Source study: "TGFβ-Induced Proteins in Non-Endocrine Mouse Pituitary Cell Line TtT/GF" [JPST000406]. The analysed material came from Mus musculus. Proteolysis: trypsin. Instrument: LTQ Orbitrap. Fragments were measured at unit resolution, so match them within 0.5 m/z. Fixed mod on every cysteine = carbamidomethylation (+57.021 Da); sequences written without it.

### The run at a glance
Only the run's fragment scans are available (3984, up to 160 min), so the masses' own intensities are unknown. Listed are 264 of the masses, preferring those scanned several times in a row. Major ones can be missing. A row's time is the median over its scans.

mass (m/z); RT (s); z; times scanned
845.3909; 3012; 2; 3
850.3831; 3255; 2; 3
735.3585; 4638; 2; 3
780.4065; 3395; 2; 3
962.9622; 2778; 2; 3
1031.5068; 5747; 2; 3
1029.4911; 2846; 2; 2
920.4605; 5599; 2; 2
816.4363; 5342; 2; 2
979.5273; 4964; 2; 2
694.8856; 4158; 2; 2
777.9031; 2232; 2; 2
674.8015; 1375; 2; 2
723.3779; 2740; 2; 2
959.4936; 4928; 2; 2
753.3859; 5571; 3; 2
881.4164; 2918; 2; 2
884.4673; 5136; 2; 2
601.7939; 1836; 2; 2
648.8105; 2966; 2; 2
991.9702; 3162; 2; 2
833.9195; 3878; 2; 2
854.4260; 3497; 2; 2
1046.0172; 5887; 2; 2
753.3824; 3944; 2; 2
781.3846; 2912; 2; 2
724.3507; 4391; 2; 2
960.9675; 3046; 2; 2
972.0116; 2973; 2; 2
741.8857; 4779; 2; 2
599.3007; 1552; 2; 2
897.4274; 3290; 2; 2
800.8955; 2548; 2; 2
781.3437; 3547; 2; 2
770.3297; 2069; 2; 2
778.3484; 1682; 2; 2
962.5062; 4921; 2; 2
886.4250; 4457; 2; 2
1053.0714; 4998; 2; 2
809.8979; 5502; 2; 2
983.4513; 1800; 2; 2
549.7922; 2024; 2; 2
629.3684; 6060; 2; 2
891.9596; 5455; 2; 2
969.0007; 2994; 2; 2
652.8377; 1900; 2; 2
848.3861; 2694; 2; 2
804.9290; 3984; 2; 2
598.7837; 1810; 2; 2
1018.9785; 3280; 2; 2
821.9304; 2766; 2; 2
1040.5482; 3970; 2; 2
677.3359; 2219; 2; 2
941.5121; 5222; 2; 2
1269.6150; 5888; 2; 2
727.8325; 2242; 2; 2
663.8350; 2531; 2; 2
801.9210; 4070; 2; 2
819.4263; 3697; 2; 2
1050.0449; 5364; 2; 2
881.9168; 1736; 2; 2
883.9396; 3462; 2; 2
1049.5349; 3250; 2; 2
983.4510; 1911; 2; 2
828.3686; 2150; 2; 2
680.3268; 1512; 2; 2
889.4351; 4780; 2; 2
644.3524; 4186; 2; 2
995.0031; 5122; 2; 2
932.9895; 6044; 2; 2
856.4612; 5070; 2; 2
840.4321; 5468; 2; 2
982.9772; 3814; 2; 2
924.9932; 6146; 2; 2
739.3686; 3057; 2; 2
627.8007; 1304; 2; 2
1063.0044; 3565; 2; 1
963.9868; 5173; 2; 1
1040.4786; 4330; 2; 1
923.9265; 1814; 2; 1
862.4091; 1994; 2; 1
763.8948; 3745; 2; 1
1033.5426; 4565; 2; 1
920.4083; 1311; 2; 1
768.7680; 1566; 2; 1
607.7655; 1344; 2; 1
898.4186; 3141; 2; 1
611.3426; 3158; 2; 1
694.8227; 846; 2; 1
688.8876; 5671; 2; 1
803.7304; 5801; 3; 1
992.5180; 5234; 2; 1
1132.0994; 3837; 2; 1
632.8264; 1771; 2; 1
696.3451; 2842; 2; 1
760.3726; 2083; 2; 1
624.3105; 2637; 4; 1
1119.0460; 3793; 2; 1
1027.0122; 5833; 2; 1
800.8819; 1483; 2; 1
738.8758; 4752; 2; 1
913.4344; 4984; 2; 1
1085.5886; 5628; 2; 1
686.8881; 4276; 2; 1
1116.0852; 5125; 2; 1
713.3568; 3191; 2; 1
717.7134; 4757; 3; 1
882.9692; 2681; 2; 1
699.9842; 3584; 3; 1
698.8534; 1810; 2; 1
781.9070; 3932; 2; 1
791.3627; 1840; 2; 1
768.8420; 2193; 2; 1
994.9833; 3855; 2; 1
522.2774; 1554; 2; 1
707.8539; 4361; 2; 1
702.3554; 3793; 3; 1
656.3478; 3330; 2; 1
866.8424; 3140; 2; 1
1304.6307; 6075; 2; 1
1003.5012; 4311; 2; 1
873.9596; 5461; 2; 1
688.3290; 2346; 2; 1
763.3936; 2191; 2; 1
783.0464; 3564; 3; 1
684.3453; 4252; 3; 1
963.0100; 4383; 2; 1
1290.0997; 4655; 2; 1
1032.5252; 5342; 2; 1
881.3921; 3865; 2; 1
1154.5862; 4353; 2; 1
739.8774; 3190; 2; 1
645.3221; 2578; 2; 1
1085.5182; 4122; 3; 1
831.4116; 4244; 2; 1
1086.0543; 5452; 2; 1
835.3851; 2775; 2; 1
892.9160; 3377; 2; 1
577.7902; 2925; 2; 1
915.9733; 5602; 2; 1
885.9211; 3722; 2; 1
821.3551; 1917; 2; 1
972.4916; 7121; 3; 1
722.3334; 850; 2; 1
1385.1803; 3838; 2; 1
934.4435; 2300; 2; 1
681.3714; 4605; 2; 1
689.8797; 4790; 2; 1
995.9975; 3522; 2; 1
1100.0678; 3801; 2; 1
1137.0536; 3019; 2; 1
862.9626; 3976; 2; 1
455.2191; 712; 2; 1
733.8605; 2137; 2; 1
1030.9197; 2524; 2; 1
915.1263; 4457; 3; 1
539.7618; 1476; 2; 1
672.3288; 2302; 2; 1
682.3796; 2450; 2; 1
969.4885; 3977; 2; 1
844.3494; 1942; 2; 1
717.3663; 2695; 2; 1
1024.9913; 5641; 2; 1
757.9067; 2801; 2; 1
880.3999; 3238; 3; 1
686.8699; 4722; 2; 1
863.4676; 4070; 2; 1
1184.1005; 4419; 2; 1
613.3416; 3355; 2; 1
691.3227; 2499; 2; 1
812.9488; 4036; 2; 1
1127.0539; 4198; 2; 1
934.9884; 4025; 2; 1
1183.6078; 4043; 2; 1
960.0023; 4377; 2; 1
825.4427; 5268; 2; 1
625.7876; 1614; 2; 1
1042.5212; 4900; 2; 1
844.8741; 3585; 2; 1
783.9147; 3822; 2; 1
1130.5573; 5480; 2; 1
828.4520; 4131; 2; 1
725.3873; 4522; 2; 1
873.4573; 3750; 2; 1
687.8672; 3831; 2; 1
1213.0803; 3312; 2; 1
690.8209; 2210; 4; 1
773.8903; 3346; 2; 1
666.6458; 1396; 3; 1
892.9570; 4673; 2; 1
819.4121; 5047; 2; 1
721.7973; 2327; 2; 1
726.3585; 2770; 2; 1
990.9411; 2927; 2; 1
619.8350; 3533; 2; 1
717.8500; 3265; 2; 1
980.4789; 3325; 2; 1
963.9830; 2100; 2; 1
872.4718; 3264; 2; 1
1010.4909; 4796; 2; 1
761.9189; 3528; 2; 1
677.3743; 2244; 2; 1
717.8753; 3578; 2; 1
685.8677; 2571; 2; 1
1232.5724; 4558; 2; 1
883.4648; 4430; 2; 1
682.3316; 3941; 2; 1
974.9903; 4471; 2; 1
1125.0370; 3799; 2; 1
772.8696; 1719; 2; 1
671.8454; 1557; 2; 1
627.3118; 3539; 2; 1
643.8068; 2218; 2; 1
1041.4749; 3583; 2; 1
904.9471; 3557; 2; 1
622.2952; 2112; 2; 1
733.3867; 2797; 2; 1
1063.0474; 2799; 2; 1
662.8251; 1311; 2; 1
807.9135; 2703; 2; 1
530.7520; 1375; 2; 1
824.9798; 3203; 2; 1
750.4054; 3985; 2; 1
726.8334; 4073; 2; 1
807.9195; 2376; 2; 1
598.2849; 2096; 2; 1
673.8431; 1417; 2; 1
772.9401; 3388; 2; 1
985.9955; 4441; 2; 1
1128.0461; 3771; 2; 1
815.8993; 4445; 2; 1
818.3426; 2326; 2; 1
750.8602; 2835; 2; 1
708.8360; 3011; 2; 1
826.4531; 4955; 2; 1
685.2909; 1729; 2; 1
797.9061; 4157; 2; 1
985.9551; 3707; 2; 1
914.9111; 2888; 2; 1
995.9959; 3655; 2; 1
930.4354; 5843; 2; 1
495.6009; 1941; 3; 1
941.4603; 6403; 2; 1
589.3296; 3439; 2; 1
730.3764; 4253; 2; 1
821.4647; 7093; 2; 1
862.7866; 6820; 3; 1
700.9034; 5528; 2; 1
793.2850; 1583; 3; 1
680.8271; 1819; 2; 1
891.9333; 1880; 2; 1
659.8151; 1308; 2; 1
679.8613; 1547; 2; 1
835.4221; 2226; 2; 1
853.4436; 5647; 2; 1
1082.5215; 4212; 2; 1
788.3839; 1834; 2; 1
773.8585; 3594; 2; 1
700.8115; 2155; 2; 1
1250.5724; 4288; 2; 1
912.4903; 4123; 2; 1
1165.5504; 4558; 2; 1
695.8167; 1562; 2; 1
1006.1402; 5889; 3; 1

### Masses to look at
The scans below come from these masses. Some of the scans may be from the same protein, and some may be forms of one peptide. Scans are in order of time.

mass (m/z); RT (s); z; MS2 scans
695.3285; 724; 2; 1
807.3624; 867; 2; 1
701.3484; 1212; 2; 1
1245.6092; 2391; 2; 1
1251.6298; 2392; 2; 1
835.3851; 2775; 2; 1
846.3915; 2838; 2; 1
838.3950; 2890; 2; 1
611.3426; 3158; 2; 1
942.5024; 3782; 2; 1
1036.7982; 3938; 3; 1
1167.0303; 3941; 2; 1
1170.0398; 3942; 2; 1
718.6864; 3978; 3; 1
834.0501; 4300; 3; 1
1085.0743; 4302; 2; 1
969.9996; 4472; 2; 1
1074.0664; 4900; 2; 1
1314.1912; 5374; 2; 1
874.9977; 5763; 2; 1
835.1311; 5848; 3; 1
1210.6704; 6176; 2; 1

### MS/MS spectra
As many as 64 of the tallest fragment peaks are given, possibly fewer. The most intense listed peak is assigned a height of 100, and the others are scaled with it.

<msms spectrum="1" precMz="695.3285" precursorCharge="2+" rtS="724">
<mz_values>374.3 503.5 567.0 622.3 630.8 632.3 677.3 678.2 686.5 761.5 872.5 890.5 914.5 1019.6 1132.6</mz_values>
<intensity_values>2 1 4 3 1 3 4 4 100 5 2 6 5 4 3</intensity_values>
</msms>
Peak identities: y3 374.3, y4 503.5, y5 632.3, y6 761.5, y7 890.5, y8 1019.6, y9 1132.6, y9²⁺ 567.0, y7-H2O 872.5, precursor-H2O²⁺ 686.5
Matches:
1. EQLEEEEEAKR: 99%
Protein: Myosin-9 (Myh9, Q8VDD5)

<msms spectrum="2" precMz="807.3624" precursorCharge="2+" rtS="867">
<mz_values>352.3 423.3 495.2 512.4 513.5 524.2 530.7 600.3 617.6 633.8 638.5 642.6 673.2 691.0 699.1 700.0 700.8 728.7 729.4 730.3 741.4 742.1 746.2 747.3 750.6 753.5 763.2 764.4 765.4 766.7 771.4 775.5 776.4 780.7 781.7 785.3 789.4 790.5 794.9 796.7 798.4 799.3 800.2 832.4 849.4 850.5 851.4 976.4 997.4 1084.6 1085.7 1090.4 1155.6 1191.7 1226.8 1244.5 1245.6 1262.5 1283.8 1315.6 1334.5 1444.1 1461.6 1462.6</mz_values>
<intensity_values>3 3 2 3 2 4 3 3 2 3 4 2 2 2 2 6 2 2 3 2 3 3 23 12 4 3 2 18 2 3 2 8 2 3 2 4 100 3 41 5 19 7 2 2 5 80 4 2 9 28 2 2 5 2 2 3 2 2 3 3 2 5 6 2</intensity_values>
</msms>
Peak identities: y3 352.3, y4 423.3, y6 638.5, y7 753.5, y8 850.5, y9 997.4, y10 1084.6, y11 1155.6, y12 1283.8, y12²⁺ 642.6, y13²⁺ 700.0, y14²⁺ 750.6, b7 764.4, b9 976.4, b10 1090.4, b12 1262.5, b14 1461.6, y8-H2O 832.4, b5-H2O 512.4, b6-NH3 600.3, b7-H2O 746.2, b12-H2O 1244.5, b13-H2O 1315.6, precursor-H2O²⁺ 798.4, b7 13C 765.4, y8 13C 851.4, y10 13C 1085.7, b14 13C 1462.6
Matches:
1. NTDQASM(ox)PDNTAAQK(+6): 99%
Protein: Myosin-9 (Myh9, Q8VDD5) (or a close relative)

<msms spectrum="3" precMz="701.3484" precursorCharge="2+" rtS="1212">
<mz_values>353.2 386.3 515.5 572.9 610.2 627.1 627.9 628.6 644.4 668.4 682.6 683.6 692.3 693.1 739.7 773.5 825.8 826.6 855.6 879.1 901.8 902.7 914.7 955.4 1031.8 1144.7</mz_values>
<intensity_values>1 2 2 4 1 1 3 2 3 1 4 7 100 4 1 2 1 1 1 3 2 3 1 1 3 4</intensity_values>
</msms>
Relative to scan 1, this peptide measures about 12.04 Da heavier. Moved by the same mass: scan 1's y3 to 386.3, y5 to 644.4, y6 to 773.5, y7 to 902.7, y8 to 1031.8.
Peak identities: y3 386.3, y5 644.4, y6 773.5, y7 902.7, y8 1031.8, y9 1144.7, y9²⁺ 572.9, y10-H2O²⁺ 627.9, precursor-H2O²⁺ 692.3
Matches:
1. EQLEEEEEAK(+6)R(+6): 99%
Protein: Myosin-9 (Myh9, Q8VDD5)

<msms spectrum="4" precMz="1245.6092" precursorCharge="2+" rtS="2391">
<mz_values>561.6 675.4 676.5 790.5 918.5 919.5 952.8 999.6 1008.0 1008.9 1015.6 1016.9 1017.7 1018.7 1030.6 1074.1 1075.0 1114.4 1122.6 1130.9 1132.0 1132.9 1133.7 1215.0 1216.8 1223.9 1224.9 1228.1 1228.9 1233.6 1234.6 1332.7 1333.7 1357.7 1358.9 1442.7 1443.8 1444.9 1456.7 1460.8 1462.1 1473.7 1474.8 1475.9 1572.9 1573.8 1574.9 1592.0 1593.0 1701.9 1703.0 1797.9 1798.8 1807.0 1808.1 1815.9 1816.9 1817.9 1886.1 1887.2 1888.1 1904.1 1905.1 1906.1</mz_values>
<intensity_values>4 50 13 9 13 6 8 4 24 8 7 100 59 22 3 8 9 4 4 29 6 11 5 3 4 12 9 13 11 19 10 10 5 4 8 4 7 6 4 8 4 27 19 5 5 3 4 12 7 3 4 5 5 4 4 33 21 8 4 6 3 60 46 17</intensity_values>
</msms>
Peak identities: y5 561.6, y6 675.4, y7 790.5, y8 918.5, y11 1233.6, y12 1332.7, y13 1460.8, y14 1592.0, y16 1807.0, y17 1904.1, y18²⁺ 1016.9, y19²⁺ 1074.1, y20²⁺ 1130.9, b9 1030.6, b12 1358.9, b13 1473.7, b14 1572.9, b16 1815.9, y9-H2O 999.6, y13-H2O 1442.7, y13-NH3 1443.8, y14-NH3 1574.9, y15-H2O 1701.9, y15-NH3 1703.0, b13-NH3 1456.7, b16-H2O 1797.9, y6 13C 676.5, y8 13C 919.5, y11 13C 1234.6, y12 13C 1333.7, y13-NH3 13C 1444.9, b13 13C 1474.8, y14 13C 1593.0, y16 13C 1808.1, b16 13C 1816.9, y17 13C 1905.1
Matches:
1. TEIDKPSQMQVTDVQDNSISVR: 99%
Protein: Fibronectin (Fn1, P11276)

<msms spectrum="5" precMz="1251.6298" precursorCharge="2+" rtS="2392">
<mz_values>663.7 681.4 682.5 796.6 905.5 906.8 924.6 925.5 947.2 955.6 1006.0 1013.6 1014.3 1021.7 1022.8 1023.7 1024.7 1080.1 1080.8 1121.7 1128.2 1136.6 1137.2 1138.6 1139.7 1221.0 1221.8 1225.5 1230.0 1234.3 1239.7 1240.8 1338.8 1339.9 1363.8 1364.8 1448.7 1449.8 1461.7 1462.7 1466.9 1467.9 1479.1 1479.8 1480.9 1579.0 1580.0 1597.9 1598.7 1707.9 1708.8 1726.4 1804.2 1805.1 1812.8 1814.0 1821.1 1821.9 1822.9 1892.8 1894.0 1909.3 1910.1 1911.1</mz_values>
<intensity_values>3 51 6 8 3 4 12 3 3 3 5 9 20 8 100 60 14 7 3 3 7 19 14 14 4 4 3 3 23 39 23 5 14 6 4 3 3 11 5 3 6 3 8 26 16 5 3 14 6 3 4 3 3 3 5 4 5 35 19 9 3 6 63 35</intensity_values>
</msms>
Peak identities: y6 681.4, y7 796.6, y8 924.6, y10 1138.6, y11 1239.7, y12 1338.8, y13 1466.9, y14 1597.9, y17 1910.1, y17²⁺ 955.6, y18²⁺ 1022.8, y19²⁺ 1080.1, b8 905.5, b12 1364.8, b13 1479.8, b14 1579.0, b16 1821.9, y10-NH3 1121.7, y13-NH3 1449.8, y15-H2O 1707.9, y18-H2O²⁺ 1013.6, b13-H2O 1461.7, a10 or y20²⁺ 1136.6, y6 13C 682.5, y8 13C 925.5, y10 13C 1139.7, y11 13C 1240.8, y12 13C 1339.9, y13 13C 1467.9, b13 13C 1480.9, y14 13C 1598.7, b16 13C 1822.9, y17 13C 1911.1
Matches:
1. TEIDK(+6)PSQMQVTDVQDNSISVR(+6): 99%
Protein: Fibronectin (Fn1, P11276)

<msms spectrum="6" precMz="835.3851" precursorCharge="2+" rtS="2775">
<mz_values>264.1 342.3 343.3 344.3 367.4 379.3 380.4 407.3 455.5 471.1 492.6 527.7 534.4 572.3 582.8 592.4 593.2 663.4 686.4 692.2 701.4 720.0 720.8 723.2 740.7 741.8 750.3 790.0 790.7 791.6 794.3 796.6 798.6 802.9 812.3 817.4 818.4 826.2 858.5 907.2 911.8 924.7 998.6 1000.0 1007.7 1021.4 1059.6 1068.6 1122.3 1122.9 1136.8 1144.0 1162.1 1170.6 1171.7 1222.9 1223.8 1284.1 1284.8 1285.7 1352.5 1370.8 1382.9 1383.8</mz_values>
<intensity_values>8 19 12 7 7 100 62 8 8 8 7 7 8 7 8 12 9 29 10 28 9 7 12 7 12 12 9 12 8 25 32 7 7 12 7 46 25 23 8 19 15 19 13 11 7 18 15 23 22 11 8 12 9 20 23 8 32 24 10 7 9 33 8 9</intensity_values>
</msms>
Peak identities: y4 534.4, y5 663.4, y6 794.3, y7 907.2, y8 1021.4, y9 1122.3, y10 1223.8, y11 1370.8, y12²⁺ 750.3, b10 1136.8, y11-H2O 1352.5, b8-H2O 858.5, precursor-H2O²⁺ 826.2
Matches:
1. VAEFTTNLMEEEEK: 99%
Protein: Myosin-9 (Myh9, Q8VDD5)

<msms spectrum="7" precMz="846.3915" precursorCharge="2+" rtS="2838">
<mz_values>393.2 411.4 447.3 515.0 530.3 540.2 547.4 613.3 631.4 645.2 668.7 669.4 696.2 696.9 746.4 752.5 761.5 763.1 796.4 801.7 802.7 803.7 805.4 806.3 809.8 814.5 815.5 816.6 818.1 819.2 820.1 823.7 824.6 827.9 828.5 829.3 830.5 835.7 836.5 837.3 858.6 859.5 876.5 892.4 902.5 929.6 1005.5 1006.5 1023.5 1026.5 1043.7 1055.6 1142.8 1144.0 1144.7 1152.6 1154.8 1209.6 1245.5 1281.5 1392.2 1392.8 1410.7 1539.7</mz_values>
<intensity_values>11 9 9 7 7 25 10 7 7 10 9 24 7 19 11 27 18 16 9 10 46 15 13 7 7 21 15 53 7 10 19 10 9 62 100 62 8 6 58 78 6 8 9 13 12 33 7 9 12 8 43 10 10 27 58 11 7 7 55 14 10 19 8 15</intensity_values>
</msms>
Against scan 6, the neutral mass is about 22.01 Da heavier. Shifted by that mass: that scan's y6 to 816.6, y7 to 929.6, y8 to 1043.7, y9 to 1144.7, y10 to 1245.5.
Peak identities: y3 411.4, y4 540.2, y5 669.4, y6 816.6, y7 929.6, y8 1043.7, y9 1144.7, y10 1245.5, y11 1392.8, y11²⁺ 696.9, y12²⁺ 761.5, b4 447.3, b8 876.5, b9 1023.5, b10 1152.6, b11 1281.5, b12 1410.7, b13 1539.7, y3-H2O 393.2, y8-NH3 1026.5, b5-H2O 530.3, b6-H2O 631.4, b7-NH3 746.4, b8-H2O 858.6, b8-NH3 859.5, b9-H2O 1005.5, b9-NH3 1006.5, precursor-H2O²⁺ 837.3
Matches:
1. VAEFTTNLM(ox)EEEEK(+6): 99%
Protein: Myosin-9 (Myh9, Q8VDD5)

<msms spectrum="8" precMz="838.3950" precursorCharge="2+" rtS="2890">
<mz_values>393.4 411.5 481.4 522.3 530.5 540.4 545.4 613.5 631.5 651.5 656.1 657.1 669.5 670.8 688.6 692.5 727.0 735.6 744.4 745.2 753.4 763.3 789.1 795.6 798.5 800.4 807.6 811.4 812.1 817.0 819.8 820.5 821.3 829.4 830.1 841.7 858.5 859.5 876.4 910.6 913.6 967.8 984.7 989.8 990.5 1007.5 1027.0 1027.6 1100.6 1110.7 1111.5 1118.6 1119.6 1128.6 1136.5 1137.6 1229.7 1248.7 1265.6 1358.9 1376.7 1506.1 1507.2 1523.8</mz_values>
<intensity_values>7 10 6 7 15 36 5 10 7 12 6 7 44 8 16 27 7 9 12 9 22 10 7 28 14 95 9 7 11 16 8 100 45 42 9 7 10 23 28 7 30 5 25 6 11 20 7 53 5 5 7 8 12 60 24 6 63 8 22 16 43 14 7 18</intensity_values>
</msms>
Compared with scan 6, the neutral mass is about 6.02 Da heavier. Shared peaks include that scan's b10. Shifted by that mass: that scan's y4 to 540.4, y5 to 669.5, y6 to 800.4, y7 to 913.6, y8 to 1027.6.
Peak identities: y3 411.5, y4 540.4, y5 669.5, y6 800.4, y7 913.6, y8 1027.6, y9 1128.6, y10 1229.7, y11 1376.7, y12²⁺ 753.4, y13²⁺ 789.1, b7 763.3, b8 876.4, b9 1007.5, b10 1136.5, b11 1265.6, b13 1523.8, y3-H2O 393.4, y4-H2O 522.3, y5-H2O 651.5, y9-H2O 1110.7, y9-NH3 1111.5, b5-H2O 530.5, b6-H2O 631.5, b8-H2O 858.5, b8-NH3 859.5, b9-H2O 989.8, b9-NH3 990.5, b10-H2O 1118.6, b10-NH3 1119.6, b11-NH3 1248.7, precursor-H2O²⁺ 829.4, b10 13C 1137.6
Matches:
1. VAEFTTNLMEEEEK(+6): 99%
Protein: Myosin-9 (Myh9, Q8VDD5)

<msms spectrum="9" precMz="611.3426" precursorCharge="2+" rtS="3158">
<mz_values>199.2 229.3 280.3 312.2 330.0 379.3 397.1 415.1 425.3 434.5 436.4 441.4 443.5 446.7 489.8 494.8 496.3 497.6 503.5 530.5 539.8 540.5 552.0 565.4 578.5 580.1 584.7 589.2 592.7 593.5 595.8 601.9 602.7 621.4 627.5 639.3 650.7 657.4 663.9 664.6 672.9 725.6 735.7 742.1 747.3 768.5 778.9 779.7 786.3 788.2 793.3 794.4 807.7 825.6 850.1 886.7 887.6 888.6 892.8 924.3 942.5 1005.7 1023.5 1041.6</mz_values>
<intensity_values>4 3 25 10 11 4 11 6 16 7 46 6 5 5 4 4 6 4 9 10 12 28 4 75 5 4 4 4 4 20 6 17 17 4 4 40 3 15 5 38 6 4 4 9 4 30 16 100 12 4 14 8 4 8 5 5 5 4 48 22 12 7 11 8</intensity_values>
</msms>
Peak identities: y2 280.3, y3 379.3, y4 436.4, y5 565.4, y6 664.6, y7 779.7, y8 892.8, y9 1005.7, y9²⁺ 503.5, b3 330.0, b6 657.4, b7 786.3, b9 942.5, b10 1041.6, b2-H2O 199.2, b3-H2O 312.2, b4-H2O 425.3, b5-H2O 540.5, b6-H2O 639.3, b7-H2O 768.5, b8-H2O 825.6, b10-H2O 1023.5
Matches:
1. ESIIDVEGVVR(+6): 99%
Protein: Aspartate--tRNA ligase, cytoplasmic (Dars1, Q922B2)

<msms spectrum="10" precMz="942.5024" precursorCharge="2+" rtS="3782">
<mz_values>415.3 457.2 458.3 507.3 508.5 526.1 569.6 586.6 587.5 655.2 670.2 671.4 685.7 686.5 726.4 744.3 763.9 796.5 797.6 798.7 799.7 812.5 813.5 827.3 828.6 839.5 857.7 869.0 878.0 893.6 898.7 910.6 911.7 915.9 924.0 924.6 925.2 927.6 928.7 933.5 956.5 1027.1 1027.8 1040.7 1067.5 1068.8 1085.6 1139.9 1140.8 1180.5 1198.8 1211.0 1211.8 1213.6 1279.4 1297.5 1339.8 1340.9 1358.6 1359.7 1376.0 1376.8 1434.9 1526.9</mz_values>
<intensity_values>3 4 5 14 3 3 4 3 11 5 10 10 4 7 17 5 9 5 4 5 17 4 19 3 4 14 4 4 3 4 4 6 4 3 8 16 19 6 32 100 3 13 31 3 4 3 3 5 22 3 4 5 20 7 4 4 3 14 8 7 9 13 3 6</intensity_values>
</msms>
Peak identities: y4 458.3, y5 587.5, y6 686.5, y7 799.7, y8 928.7, y9 1027.8, y10 1140.8, y11 1211.8, y12 1340.9, y14 1526.9, y14²⁺ 763.9, y15²⁺ 813.5, b4 415.3, b9 956.5, b10 1085.6, b11 1198.8, y8-H2O 910.6, b7-H2O 726.4, b8-H2O 839.5, precursor-H2O²⁺ 933.5, y8-H2O 13C 911.7
Matches:
1. EEVGEEAIVELVENGK(+6)K(+6): 99%
Protein: Myosin-9 (Myh9, Q8VDD5)

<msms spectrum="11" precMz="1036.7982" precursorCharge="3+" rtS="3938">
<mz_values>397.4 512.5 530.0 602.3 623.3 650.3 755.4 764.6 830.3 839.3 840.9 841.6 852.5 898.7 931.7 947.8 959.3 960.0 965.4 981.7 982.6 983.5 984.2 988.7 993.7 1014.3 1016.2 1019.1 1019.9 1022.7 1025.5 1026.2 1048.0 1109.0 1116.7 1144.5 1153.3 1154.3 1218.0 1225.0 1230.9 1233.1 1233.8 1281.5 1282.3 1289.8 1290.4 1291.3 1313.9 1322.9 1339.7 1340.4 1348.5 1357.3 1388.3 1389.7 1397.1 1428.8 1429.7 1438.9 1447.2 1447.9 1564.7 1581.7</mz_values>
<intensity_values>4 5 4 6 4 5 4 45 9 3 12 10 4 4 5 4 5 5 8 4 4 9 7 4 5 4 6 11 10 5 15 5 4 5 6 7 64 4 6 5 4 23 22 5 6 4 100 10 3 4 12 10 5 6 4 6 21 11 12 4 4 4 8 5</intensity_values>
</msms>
Peak identities: y13²⁺ 764.6, y14²⁺ 830.3, y16²⁺ 983.5, y17²⁺ 1048.0, y19²⁺ 1153.3, y21²⁺ 1290.4, y22²⁺ 1339.7, y23²⁺ 1397.1, y24²⁺ 1447.2, b9 1014.3, b13 1581.7, b13-NH3 1564.7
Matches:
1. TNTNVNCPIECFMPLDVQADR(+6)DDSR(+6)E: 90%
Protein: Fibronectin (Fn1, P11276)

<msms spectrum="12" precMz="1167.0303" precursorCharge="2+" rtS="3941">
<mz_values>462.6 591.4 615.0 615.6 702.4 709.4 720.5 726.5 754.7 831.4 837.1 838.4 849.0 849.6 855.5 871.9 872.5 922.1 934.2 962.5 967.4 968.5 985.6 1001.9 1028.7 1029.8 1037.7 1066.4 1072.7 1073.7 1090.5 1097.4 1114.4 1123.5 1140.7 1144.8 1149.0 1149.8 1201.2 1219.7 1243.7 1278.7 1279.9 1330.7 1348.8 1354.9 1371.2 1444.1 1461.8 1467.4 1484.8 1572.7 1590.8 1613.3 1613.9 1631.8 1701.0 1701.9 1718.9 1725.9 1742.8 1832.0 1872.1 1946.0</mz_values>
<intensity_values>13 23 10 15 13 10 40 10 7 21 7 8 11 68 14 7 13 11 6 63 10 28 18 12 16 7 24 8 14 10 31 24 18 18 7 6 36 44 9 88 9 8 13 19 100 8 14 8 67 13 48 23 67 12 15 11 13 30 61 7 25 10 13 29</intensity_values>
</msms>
Peak identities: y4 462.6, y5 591.4, y6 720.5, y7 849.6, y8 962.5, y9 1090.5, y10 1219.7, y11 1348.8, y12 1461.8, y13 1590.8, y14 1718.9, y15 1832.0, y16 1946.0, y17²⁺ 1037.7, b5 615.6, b7 872.5, b8 985.6, b9 1114.4, b10 1243.7, b12 1484.8, b13 1613.9, b14 1742.8, b15 1872.1, y6-H2O 702.4, y7-H2O 831.4, y9-H2O 1072.7, y11-H2O 1330.7, y13-H2O 1572.7, y14-NH3 1701.9, y17-H2O²⁺ 1028.7, b6-NH3 726.5, b7-NH3 855.5, b8-H2O 967.4, b8-NH3 968.5, b11-NH3 1354.9, b14-NH3 1725.9, y9-H2O 13C 1073.7
Matches:
1. MQQNIQELEEQLEEEESAR: 99%
Protein: Myosin-9 (Myh9, Q8VDD5)

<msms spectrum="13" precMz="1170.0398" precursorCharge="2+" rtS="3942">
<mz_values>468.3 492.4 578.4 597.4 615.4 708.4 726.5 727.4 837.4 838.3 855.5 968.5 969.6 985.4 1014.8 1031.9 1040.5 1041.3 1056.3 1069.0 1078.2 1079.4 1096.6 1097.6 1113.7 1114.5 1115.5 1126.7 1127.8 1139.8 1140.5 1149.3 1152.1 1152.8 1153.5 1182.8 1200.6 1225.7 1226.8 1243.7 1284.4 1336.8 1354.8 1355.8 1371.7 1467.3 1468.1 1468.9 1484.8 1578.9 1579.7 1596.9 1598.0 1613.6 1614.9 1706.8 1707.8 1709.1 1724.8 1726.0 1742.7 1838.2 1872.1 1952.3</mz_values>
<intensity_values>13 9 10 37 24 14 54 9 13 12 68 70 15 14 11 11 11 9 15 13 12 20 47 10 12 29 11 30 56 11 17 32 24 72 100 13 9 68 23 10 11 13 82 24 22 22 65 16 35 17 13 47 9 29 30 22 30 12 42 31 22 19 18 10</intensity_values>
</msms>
Against scan 12, this peptide measures about 6.02 Da heavier. The peaks in common include scan 12's b5, b8, b9, b10, b12, b14 and b15. Shifted by that mass: that scan's y4 to 468.3, y5 to 597.4, y6 to 726.5, y7 to 855.5, y8 to 968.5.
Peak identities: y4 468.3, y5 597.4, y6 726.5, y7 855.5, y8 968.5, y9 1096.6, y10 1225.7, y11 1354.8, y12 1468.1, y13 1596.9, y14 1724.8, y15 1838.2, y17²⁺ 1040.5, b5 615.4, b8 985.4, b9 1114.5, b10 1243.7, b11 1371.7, b12 1484.8, b14 1742.7, b15 1872.1, y6-H2O 708.4, y7-H2O 837.4, y11-H2O 1336.8, y14-H2O 1706.8, y6 13C 727.4, y8 13C 969.6, b9 13C 1115.5, y10 13C 1226.8, y11 13C 1355.8, y12 13C 1468.9, y13 13C 1598.0, y14 13C 1726.0
Matches:
1. MQQNIQELEEQLEEEESAR(+6): 99%
Protein: Myosin-9 (Myh9, Q8VDD5)

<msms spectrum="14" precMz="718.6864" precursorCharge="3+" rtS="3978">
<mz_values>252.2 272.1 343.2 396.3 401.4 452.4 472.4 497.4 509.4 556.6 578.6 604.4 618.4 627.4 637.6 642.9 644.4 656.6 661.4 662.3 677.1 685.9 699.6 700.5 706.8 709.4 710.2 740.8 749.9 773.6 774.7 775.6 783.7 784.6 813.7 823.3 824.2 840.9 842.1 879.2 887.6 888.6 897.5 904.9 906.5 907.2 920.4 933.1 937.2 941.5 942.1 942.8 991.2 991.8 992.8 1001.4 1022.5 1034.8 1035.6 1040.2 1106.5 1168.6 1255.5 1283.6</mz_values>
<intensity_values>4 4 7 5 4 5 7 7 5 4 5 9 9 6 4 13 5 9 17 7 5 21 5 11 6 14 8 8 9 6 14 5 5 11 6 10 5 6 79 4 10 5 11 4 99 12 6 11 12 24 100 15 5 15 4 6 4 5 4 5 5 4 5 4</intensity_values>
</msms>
Peak identities: y4 452.4, y5 509.4, y6 656.6, y7 784.6, y11²⁺ 642.9, y15²⁺ 842.1, y16²⁺ 906.5, y17²⁺ 942.1, y18²⁺ 991.8, y18³⁺ 661.4, b3 272.1, b4 343.2, b7 644.4, b12 1283.6, b13²⁺ 685.9, b14²⁺ 749.9, b15²⁺ 823.3, b17²⁺ 887.6, b18²⁺ 937.2, y16-H2O²⁺ 897.5, y17-H2O²⁺ 933.1
Matches:
1. GDVAEGDLIEHFSQFGAVEK(+6): 99%
Protein: Heterogeneous nuclear ribonucleoprotein A0 (Hnrnpa0, Q9CX86)

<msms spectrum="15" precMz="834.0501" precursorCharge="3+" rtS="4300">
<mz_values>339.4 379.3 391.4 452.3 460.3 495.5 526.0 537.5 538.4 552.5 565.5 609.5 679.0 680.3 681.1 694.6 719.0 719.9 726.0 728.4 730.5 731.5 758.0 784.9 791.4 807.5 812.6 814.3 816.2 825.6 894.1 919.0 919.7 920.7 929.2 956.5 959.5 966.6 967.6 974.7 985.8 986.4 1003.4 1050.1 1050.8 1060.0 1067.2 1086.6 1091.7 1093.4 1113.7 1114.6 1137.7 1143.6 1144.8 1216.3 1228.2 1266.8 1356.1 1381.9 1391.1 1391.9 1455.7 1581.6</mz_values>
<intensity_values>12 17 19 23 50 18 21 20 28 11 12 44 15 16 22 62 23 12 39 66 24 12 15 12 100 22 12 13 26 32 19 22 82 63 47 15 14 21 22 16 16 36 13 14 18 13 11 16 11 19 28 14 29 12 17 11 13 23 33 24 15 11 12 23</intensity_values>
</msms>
Against scan 11, the neutral mass is about 608.24 Da lighter. Shared peaks include that scan's b13. Shifted by that mass, divided by the ion's charge: that scan's y13²⁺ to 460.3 (y8²⁺ here), y14²⁺ to 526.0 (y9²⁺ here), y21²⁺ to 986.4 (y16²⁺ here).
Peak identities: y4 495.5, y8 919.7, y8²⁺ 460.3, y9 1050.8, y9²⁺ 526.0, y15²⁺ 929.2, y16²⁺ 986.4, b12²⁺ 726.0, b13 1581.6, b13²⁺ 791.4, b17²⁺ 1003.4
Matches:
1. TNTNVNCPIECFMPLDVQADR(+6): 90%
Protein: Fibronectin (Fn1, P11276)

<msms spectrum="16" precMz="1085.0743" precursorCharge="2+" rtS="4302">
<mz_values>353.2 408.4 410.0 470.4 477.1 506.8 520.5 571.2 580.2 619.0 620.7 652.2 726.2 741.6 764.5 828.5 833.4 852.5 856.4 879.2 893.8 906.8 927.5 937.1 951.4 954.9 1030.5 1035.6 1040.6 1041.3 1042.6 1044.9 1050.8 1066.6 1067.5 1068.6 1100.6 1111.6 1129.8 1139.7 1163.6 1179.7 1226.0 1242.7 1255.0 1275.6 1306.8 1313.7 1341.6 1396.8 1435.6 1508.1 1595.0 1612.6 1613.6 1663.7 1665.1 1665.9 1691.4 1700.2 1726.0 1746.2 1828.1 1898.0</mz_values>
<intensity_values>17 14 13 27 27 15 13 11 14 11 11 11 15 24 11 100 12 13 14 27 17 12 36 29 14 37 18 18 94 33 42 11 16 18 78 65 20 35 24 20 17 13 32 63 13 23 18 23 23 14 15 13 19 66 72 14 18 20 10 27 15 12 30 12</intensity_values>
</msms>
Peak identities: y5 571.2, y7 741.6, y8 828.5, y9 927.5, y10 1040.6, y11 1139.7, y13 1313.7, y16 1612.6, b4 470.4, b8 856.4, b10 1030.5, b12 1242.7, b13 1341.6, b11-H2O 1111.6, b19-H2O 1898.0
Matches:
1. EINLSPDSSSVIVSGLM(ox)VATK(+6): 99%
Protein: Fibronectin (Fn1, P11276)

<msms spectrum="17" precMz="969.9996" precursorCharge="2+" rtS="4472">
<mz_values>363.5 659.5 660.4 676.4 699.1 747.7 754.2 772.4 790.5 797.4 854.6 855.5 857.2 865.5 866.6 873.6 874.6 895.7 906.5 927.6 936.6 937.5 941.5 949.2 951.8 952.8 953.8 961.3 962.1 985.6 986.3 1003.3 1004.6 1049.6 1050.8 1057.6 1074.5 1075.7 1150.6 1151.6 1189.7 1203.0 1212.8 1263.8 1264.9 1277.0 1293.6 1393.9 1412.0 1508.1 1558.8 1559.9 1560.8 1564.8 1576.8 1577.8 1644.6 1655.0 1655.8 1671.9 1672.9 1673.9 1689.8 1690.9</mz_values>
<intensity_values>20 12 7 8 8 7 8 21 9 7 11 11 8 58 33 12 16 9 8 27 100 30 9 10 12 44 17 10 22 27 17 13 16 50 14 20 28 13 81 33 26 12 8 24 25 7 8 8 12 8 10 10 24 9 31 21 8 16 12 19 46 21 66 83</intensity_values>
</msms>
Peak identities: y3 363.5, y7 865.5, y8 936.6, y9 1049.6, y10 1150.6, y11 1263.8, y13²⁺ 754.2, b6 676.4, b10 1074.5, b11 1189.7, b14 1576.8, b15 1689.8, b6-NH3 659.5, b7-NH3 772.4, b9-H2O 985.6, b10-NH3 1057.6, b14-H2O 1558.8, b15-H2O 1671.9, b15-NH3 1672.9, precursor-H2O²⁺ 961.3, y7 13C 866.6, y8 13C 937.5, y9 13C 1050.8, y10 13C 1151.6, b14-H2O 13C 1559.9, b14 13C 1577.8, b15-NH3 13C 1673.9, b15 13C 1690.9
Matches:
1. FLDGNELTLADCNLLPK(+6): 99%
Protein: Chloride intracellular channel protein 1 (Clic1, Q9Z1Q5)

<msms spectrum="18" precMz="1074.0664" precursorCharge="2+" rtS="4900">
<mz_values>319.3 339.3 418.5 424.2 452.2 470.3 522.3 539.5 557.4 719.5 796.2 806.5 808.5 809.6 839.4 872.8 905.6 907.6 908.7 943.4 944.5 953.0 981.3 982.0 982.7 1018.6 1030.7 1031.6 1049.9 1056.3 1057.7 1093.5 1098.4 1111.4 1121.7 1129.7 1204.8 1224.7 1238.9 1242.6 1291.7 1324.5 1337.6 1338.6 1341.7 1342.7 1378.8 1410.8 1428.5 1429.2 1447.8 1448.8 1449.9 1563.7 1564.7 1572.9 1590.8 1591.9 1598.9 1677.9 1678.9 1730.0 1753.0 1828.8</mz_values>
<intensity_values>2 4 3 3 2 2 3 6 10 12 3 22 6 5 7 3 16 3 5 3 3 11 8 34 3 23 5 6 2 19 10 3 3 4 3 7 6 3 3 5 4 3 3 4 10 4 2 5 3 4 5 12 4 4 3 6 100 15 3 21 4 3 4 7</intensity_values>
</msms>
Against scan 16, this peptide measures about 22.02 Da lighter. The peaks in common include scan 16's b4, b12 and b13. Shifted by that mass: that scan's y7 to 719.5, y8 to 806.5, y9 to 905.6, y10 to 1018.6, y13 to 1291.7.
Peak identities: y3 319.3, y7 719.5, y8 806.5, y9 905.6, y10 1018.6, y12 1204.8, y13 1291.7, y14 1378.8, y16 1590.8, y17 1677.9, y19²⁺ 953.0, b4 470.3, b5 557.4, b9 943.4, b11 1129.7, b12 1242.6, b13 1341.7, b16 1598.9, b17 1730.0, y16-H2O 1572.9, b3-H2O 339.3, b4-H2O 452.2, b5-H2O 539.5, b8-NH3 839.4, b12-H2O 1224.7, b14-H2O 1410.8, b13 13C 1342.7, y16 13C 1591.9, y17 13C 1678.9
Matches:
1. EINLSPDSSSVIVSGLMVATK: 99%
Protein: Fibronectin (Fn1, P11276)

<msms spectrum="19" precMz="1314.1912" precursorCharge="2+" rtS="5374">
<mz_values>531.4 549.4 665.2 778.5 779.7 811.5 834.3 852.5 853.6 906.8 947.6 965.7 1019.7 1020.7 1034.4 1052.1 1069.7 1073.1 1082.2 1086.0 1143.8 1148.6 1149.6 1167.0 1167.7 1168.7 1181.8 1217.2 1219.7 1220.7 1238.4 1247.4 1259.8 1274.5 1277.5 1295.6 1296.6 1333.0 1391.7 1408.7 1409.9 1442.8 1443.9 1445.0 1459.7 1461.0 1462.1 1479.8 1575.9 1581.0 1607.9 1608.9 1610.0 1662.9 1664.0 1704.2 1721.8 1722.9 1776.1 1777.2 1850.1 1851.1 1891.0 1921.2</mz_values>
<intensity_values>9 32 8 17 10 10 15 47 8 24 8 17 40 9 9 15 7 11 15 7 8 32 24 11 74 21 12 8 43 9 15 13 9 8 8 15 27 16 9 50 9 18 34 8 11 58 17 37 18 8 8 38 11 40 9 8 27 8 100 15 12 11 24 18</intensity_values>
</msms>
Peak identities: y7 778.5, y8 906.8, y9 1019.7, y10 1148.6, y11 1219.7, y12 1333.0, y13 1461.0, y14 1575.9, y15 1662.9, y16 1776.1, y17 1891.0, y23²⁺ 1247.4, b5 549.4, b8 852.5, b9 965.7, b11 1167.7, b12 1295.6, b13 1408.7, b14 1479.8, b15 1608.9, b16 1721.8, b17 1850.1, b18 1921.2, b5-H2O 531.4, b8-H2O 834.3, b9-H2O 947.6, b10-H2O 1034.4, b12-H2O 1277.5, b13-NH3 1391.7, b22²⁺ or y22-H2O²⁺ 1181.8, b23²⁺ or y23-H2O²⁺ 1238.4, y7 13C 779.7, b8 13C 853.6, y9 13C 1020.7, b11 13C 1168.7, y11 13C 1220.7, b13 13C 1409.9, y13 13C 1462.1, b15 13C 1610.0, y15 13C 1664.0, b16 13C 1722.9, y16 13C 1777.2, b17 13C 1851.1
Matches:
1. K(+6)LEGDSTDLSDQIAELQAQIAELK(+6): 99%
Protein: Myosin-9 (Myh9, Q8VDD5)

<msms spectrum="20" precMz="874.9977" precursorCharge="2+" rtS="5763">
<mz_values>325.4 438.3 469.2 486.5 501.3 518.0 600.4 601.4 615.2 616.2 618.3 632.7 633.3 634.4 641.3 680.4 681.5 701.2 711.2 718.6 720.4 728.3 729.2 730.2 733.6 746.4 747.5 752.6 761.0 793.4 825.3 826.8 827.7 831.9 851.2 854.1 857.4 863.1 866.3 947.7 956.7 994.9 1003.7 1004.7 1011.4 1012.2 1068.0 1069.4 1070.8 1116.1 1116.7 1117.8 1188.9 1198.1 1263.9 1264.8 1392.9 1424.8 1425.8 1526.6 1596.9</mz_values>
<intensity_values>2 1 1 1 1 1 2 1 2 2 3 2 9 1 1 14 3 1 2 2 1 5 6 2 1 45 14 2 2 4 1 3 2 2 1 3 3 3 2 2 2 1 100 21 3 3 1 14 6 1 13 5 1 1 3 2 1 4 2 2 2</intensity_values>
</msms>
Peak identities: y4 438.3, y6 680.4, y7 793.4, y9 1003.7, y10 1116.7, y11 1263.9, b5 633.3, b6 746.4, b9 1069.4, b12 1424.8, b14 1596.9, b5-H2O 615.2, b6-H2O 728.3, b6-NH3 729.2, b5 13C 634.4, y6 13C 681.5, b6-NH3 13C 730.2, b6 13C 747.5, y9 13C 1004.7, y10 13C 1117.8, y11 13C 1264.8, b12 13C 1425.8
Matches:
1. DLQEFIPLINQITAK(+6): 99%
Protein: Exportin-T (Xpot, Q9CRT8)

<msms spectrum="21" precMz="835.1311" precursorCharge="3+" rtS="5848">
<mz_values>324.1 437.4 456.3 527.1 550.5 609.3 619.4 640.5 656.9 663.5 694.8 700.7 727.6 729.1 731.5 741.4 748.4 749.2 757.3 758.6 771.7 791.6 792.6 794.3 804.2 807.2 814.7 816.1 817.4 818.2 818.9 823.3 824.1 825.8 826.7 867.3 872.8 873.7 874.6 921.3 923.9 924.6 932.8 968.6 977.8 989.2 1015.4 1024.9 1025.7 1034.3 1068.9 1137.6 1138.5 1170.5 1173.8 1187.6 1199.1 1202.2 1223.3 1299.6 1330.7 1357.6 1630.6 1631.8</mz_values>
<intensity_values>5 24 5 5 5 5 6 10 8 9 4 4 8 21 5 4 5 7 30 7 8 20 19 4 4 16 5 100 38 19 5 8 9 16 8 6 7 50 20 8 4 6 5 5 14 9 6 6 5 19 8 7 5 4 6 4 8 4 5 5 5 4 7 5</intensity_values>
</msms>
Peak identities: y4 437.4, y5 550.5, y6 663.5, y8 873.7, y11 1173.8, y16²⁺ 867.3, y17²⁺ 932.8, y18²⁺ 989.2, b4 456.3, b6 640.5, b7 771.7, b12 1330.7, b15²⁺ 816.1, b17²⁺ 921.3, b18²⁺ 977.8, b19²⁺ 1034.3, y7-H2O 758.6, b12-H2O²⁺ 656.9, b14-H2O²⁺ 757.3, b15-H2O²⁺ 807.2, b18-H2O²⁺ 968.6, y8 13C 874.6
Matches:
1. VELNALMTDETISNVPILILGNK(+6): 99%
Protein: small monomeric GTPase (Sar1a, Q99JZ4)

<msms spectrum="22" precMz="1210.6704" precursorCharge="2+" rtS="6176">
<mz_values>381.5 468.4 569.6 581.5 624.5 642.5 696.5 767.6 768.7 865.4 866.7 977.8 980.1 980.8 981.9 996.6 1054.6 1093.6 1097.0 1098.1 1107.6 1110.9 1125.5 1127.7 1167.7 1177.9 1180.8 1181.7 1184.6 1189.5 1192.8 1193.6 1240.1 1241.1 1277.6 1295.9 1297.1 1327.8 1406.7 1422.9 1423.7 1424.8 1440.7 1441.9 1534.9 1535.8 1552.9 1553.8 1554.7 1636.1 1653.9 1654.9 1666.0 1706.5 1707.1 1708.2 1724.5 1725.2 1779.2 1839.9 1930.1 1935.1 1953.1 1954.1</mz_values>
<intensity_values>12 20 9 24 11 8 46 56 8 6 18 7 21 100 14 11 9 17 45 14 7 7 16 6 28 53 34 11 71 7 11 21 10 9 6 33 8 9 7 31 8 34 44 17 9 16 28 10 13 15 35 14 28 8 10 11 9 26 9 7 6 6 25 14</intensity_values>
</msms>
Peak identities: y3 381.5, y4 468.4, y5 581.5, y6 696.5, y7 767.6, y8 866.7, y9 980.8, y10 1093.6, y11 1180.8, y12 1295.9, y13 1424.8, y14 1552.9, y15 1666.0, y16 1779.2, b6 642.5, b9 996.6, b10 1125.5, b12 1327.8, b13 1440.7, b14 1554.7, b15 1653.9, b16 1725.2, b17 1839.9, b18 1953.1, y12-H2O 1277.6, y13-H2O 1406.7, y14-H2O 1534.9, y14-NH3 1535.8, b6-H2O 624.5, b10-H2O 1107.6, b13-H2O 1422.9, b15-H2O 1636.1, b16-H2O 1707.1, b18-H2O 1935.1, y7 13C 768.7, y9 13C 981.9, y11 13C 1181.7, y12 13C 1297.1, b13 13C 1441.9, y14 13C 1553.8, b15 13C 1654.9, b16-H2O 13C 1708.2, b18 13C 1954.1
Matches:
1. IISLSQLLQEDSLNVADLSSLR(+6): 99%
Protein: Proteasome activator complex subunit 2 (Psme2, P97372)

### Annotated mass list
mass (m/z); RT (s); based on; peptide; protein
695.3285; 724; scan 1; EQLEEEEEAKR; Myh9
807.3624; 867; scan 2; NTDQASM(ox)PDNTAAQK(+6); Myh9 (or a close relative)
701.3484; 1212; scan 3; EQLEEEEEAK(+6)R(+6); Myh9
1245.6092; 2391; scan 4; TEIDKPSQMQVTDVQDNSISVR; Fn1
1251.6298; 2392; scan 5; TEIDK(+6)PSQMQVTDVQDNSISVR(+6); Fn1
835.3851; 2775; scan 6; VAEFTTNLMEEEEK; Myh9
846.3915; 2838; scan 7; VAEFTTNLM(ox)EEEEK(+6); Myh9
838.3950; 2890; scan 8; VAEFTTNLMEEEEK(+6); Myh9
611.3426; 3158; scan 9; ESIIDVEGVVR(+6); Dars1
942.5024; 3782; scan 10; EEVGEEAIVELVENGK(+6)K(+6); Myh9
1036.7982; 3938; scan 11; TNTNVNCPIECFMPLDVQADR(+6)DDSR(+6)E; Fn1
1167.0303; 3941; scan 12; MQQNIQELEEQLEEEESAR; Myh9
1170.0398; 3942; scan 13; MQQNIQELEEQLEEEESAR(+6); Myh9
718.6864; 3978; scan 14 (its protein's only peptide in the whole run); GDVAEGDLIEHFSQFGAVEK(+6); Hnrnpa0 (rests on one peptide)
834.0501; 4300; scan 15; TNTNVNCPIECFMPLDVQADR(+6); Fn1
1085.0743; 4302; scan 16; EINLSPDSSSVIVSGLM(ox)VATK(+6); Fn1
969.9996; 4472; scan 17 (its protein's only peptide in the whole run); FLDGNELTLADCNLLPK(+6); Clic1 (rests on one peptide)
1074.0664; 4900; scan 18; EINLSPDSSSVIVSGLMVATK; Fn1
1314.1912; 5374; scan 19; K(+6)LEGDSTDLSDQIAELQAQIAELK(+6); Myh9
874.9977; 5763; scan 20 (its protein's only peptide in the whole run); DLQEFIPLINQITAK(+6); Xpot (rests on one peptide)
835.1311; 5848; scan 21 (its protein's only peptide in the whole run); VELNALMTDETISNVPILILGNK(+6); Sar1a (rests on one peptide)
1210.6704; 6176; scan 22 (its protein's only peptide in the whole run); IISLSQLLQEDSLNVADLSSLR(+6); Psme2 (rests on one peptide)

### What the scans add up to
- Scans 1, 2, 3, 6, 7, 8, 10, 12, 13 and 19: 6 peptides of Myosin-9 (Myh9, Q8VDD5). These scans cover residues 48-64, 359-373, 941-959, 1001-1014, 1052-1075 and 1343-1353 of its 1960 residues. 1 of the peptides could also come from a close relative.
- Scans 4, 5, 11, 15, 16 and 18: 4 peptides of Fibronectin (Fn1, P11276). These scans cover residues 1630-1651, 1857-1877 and 2452-2477 of its 2477 residues.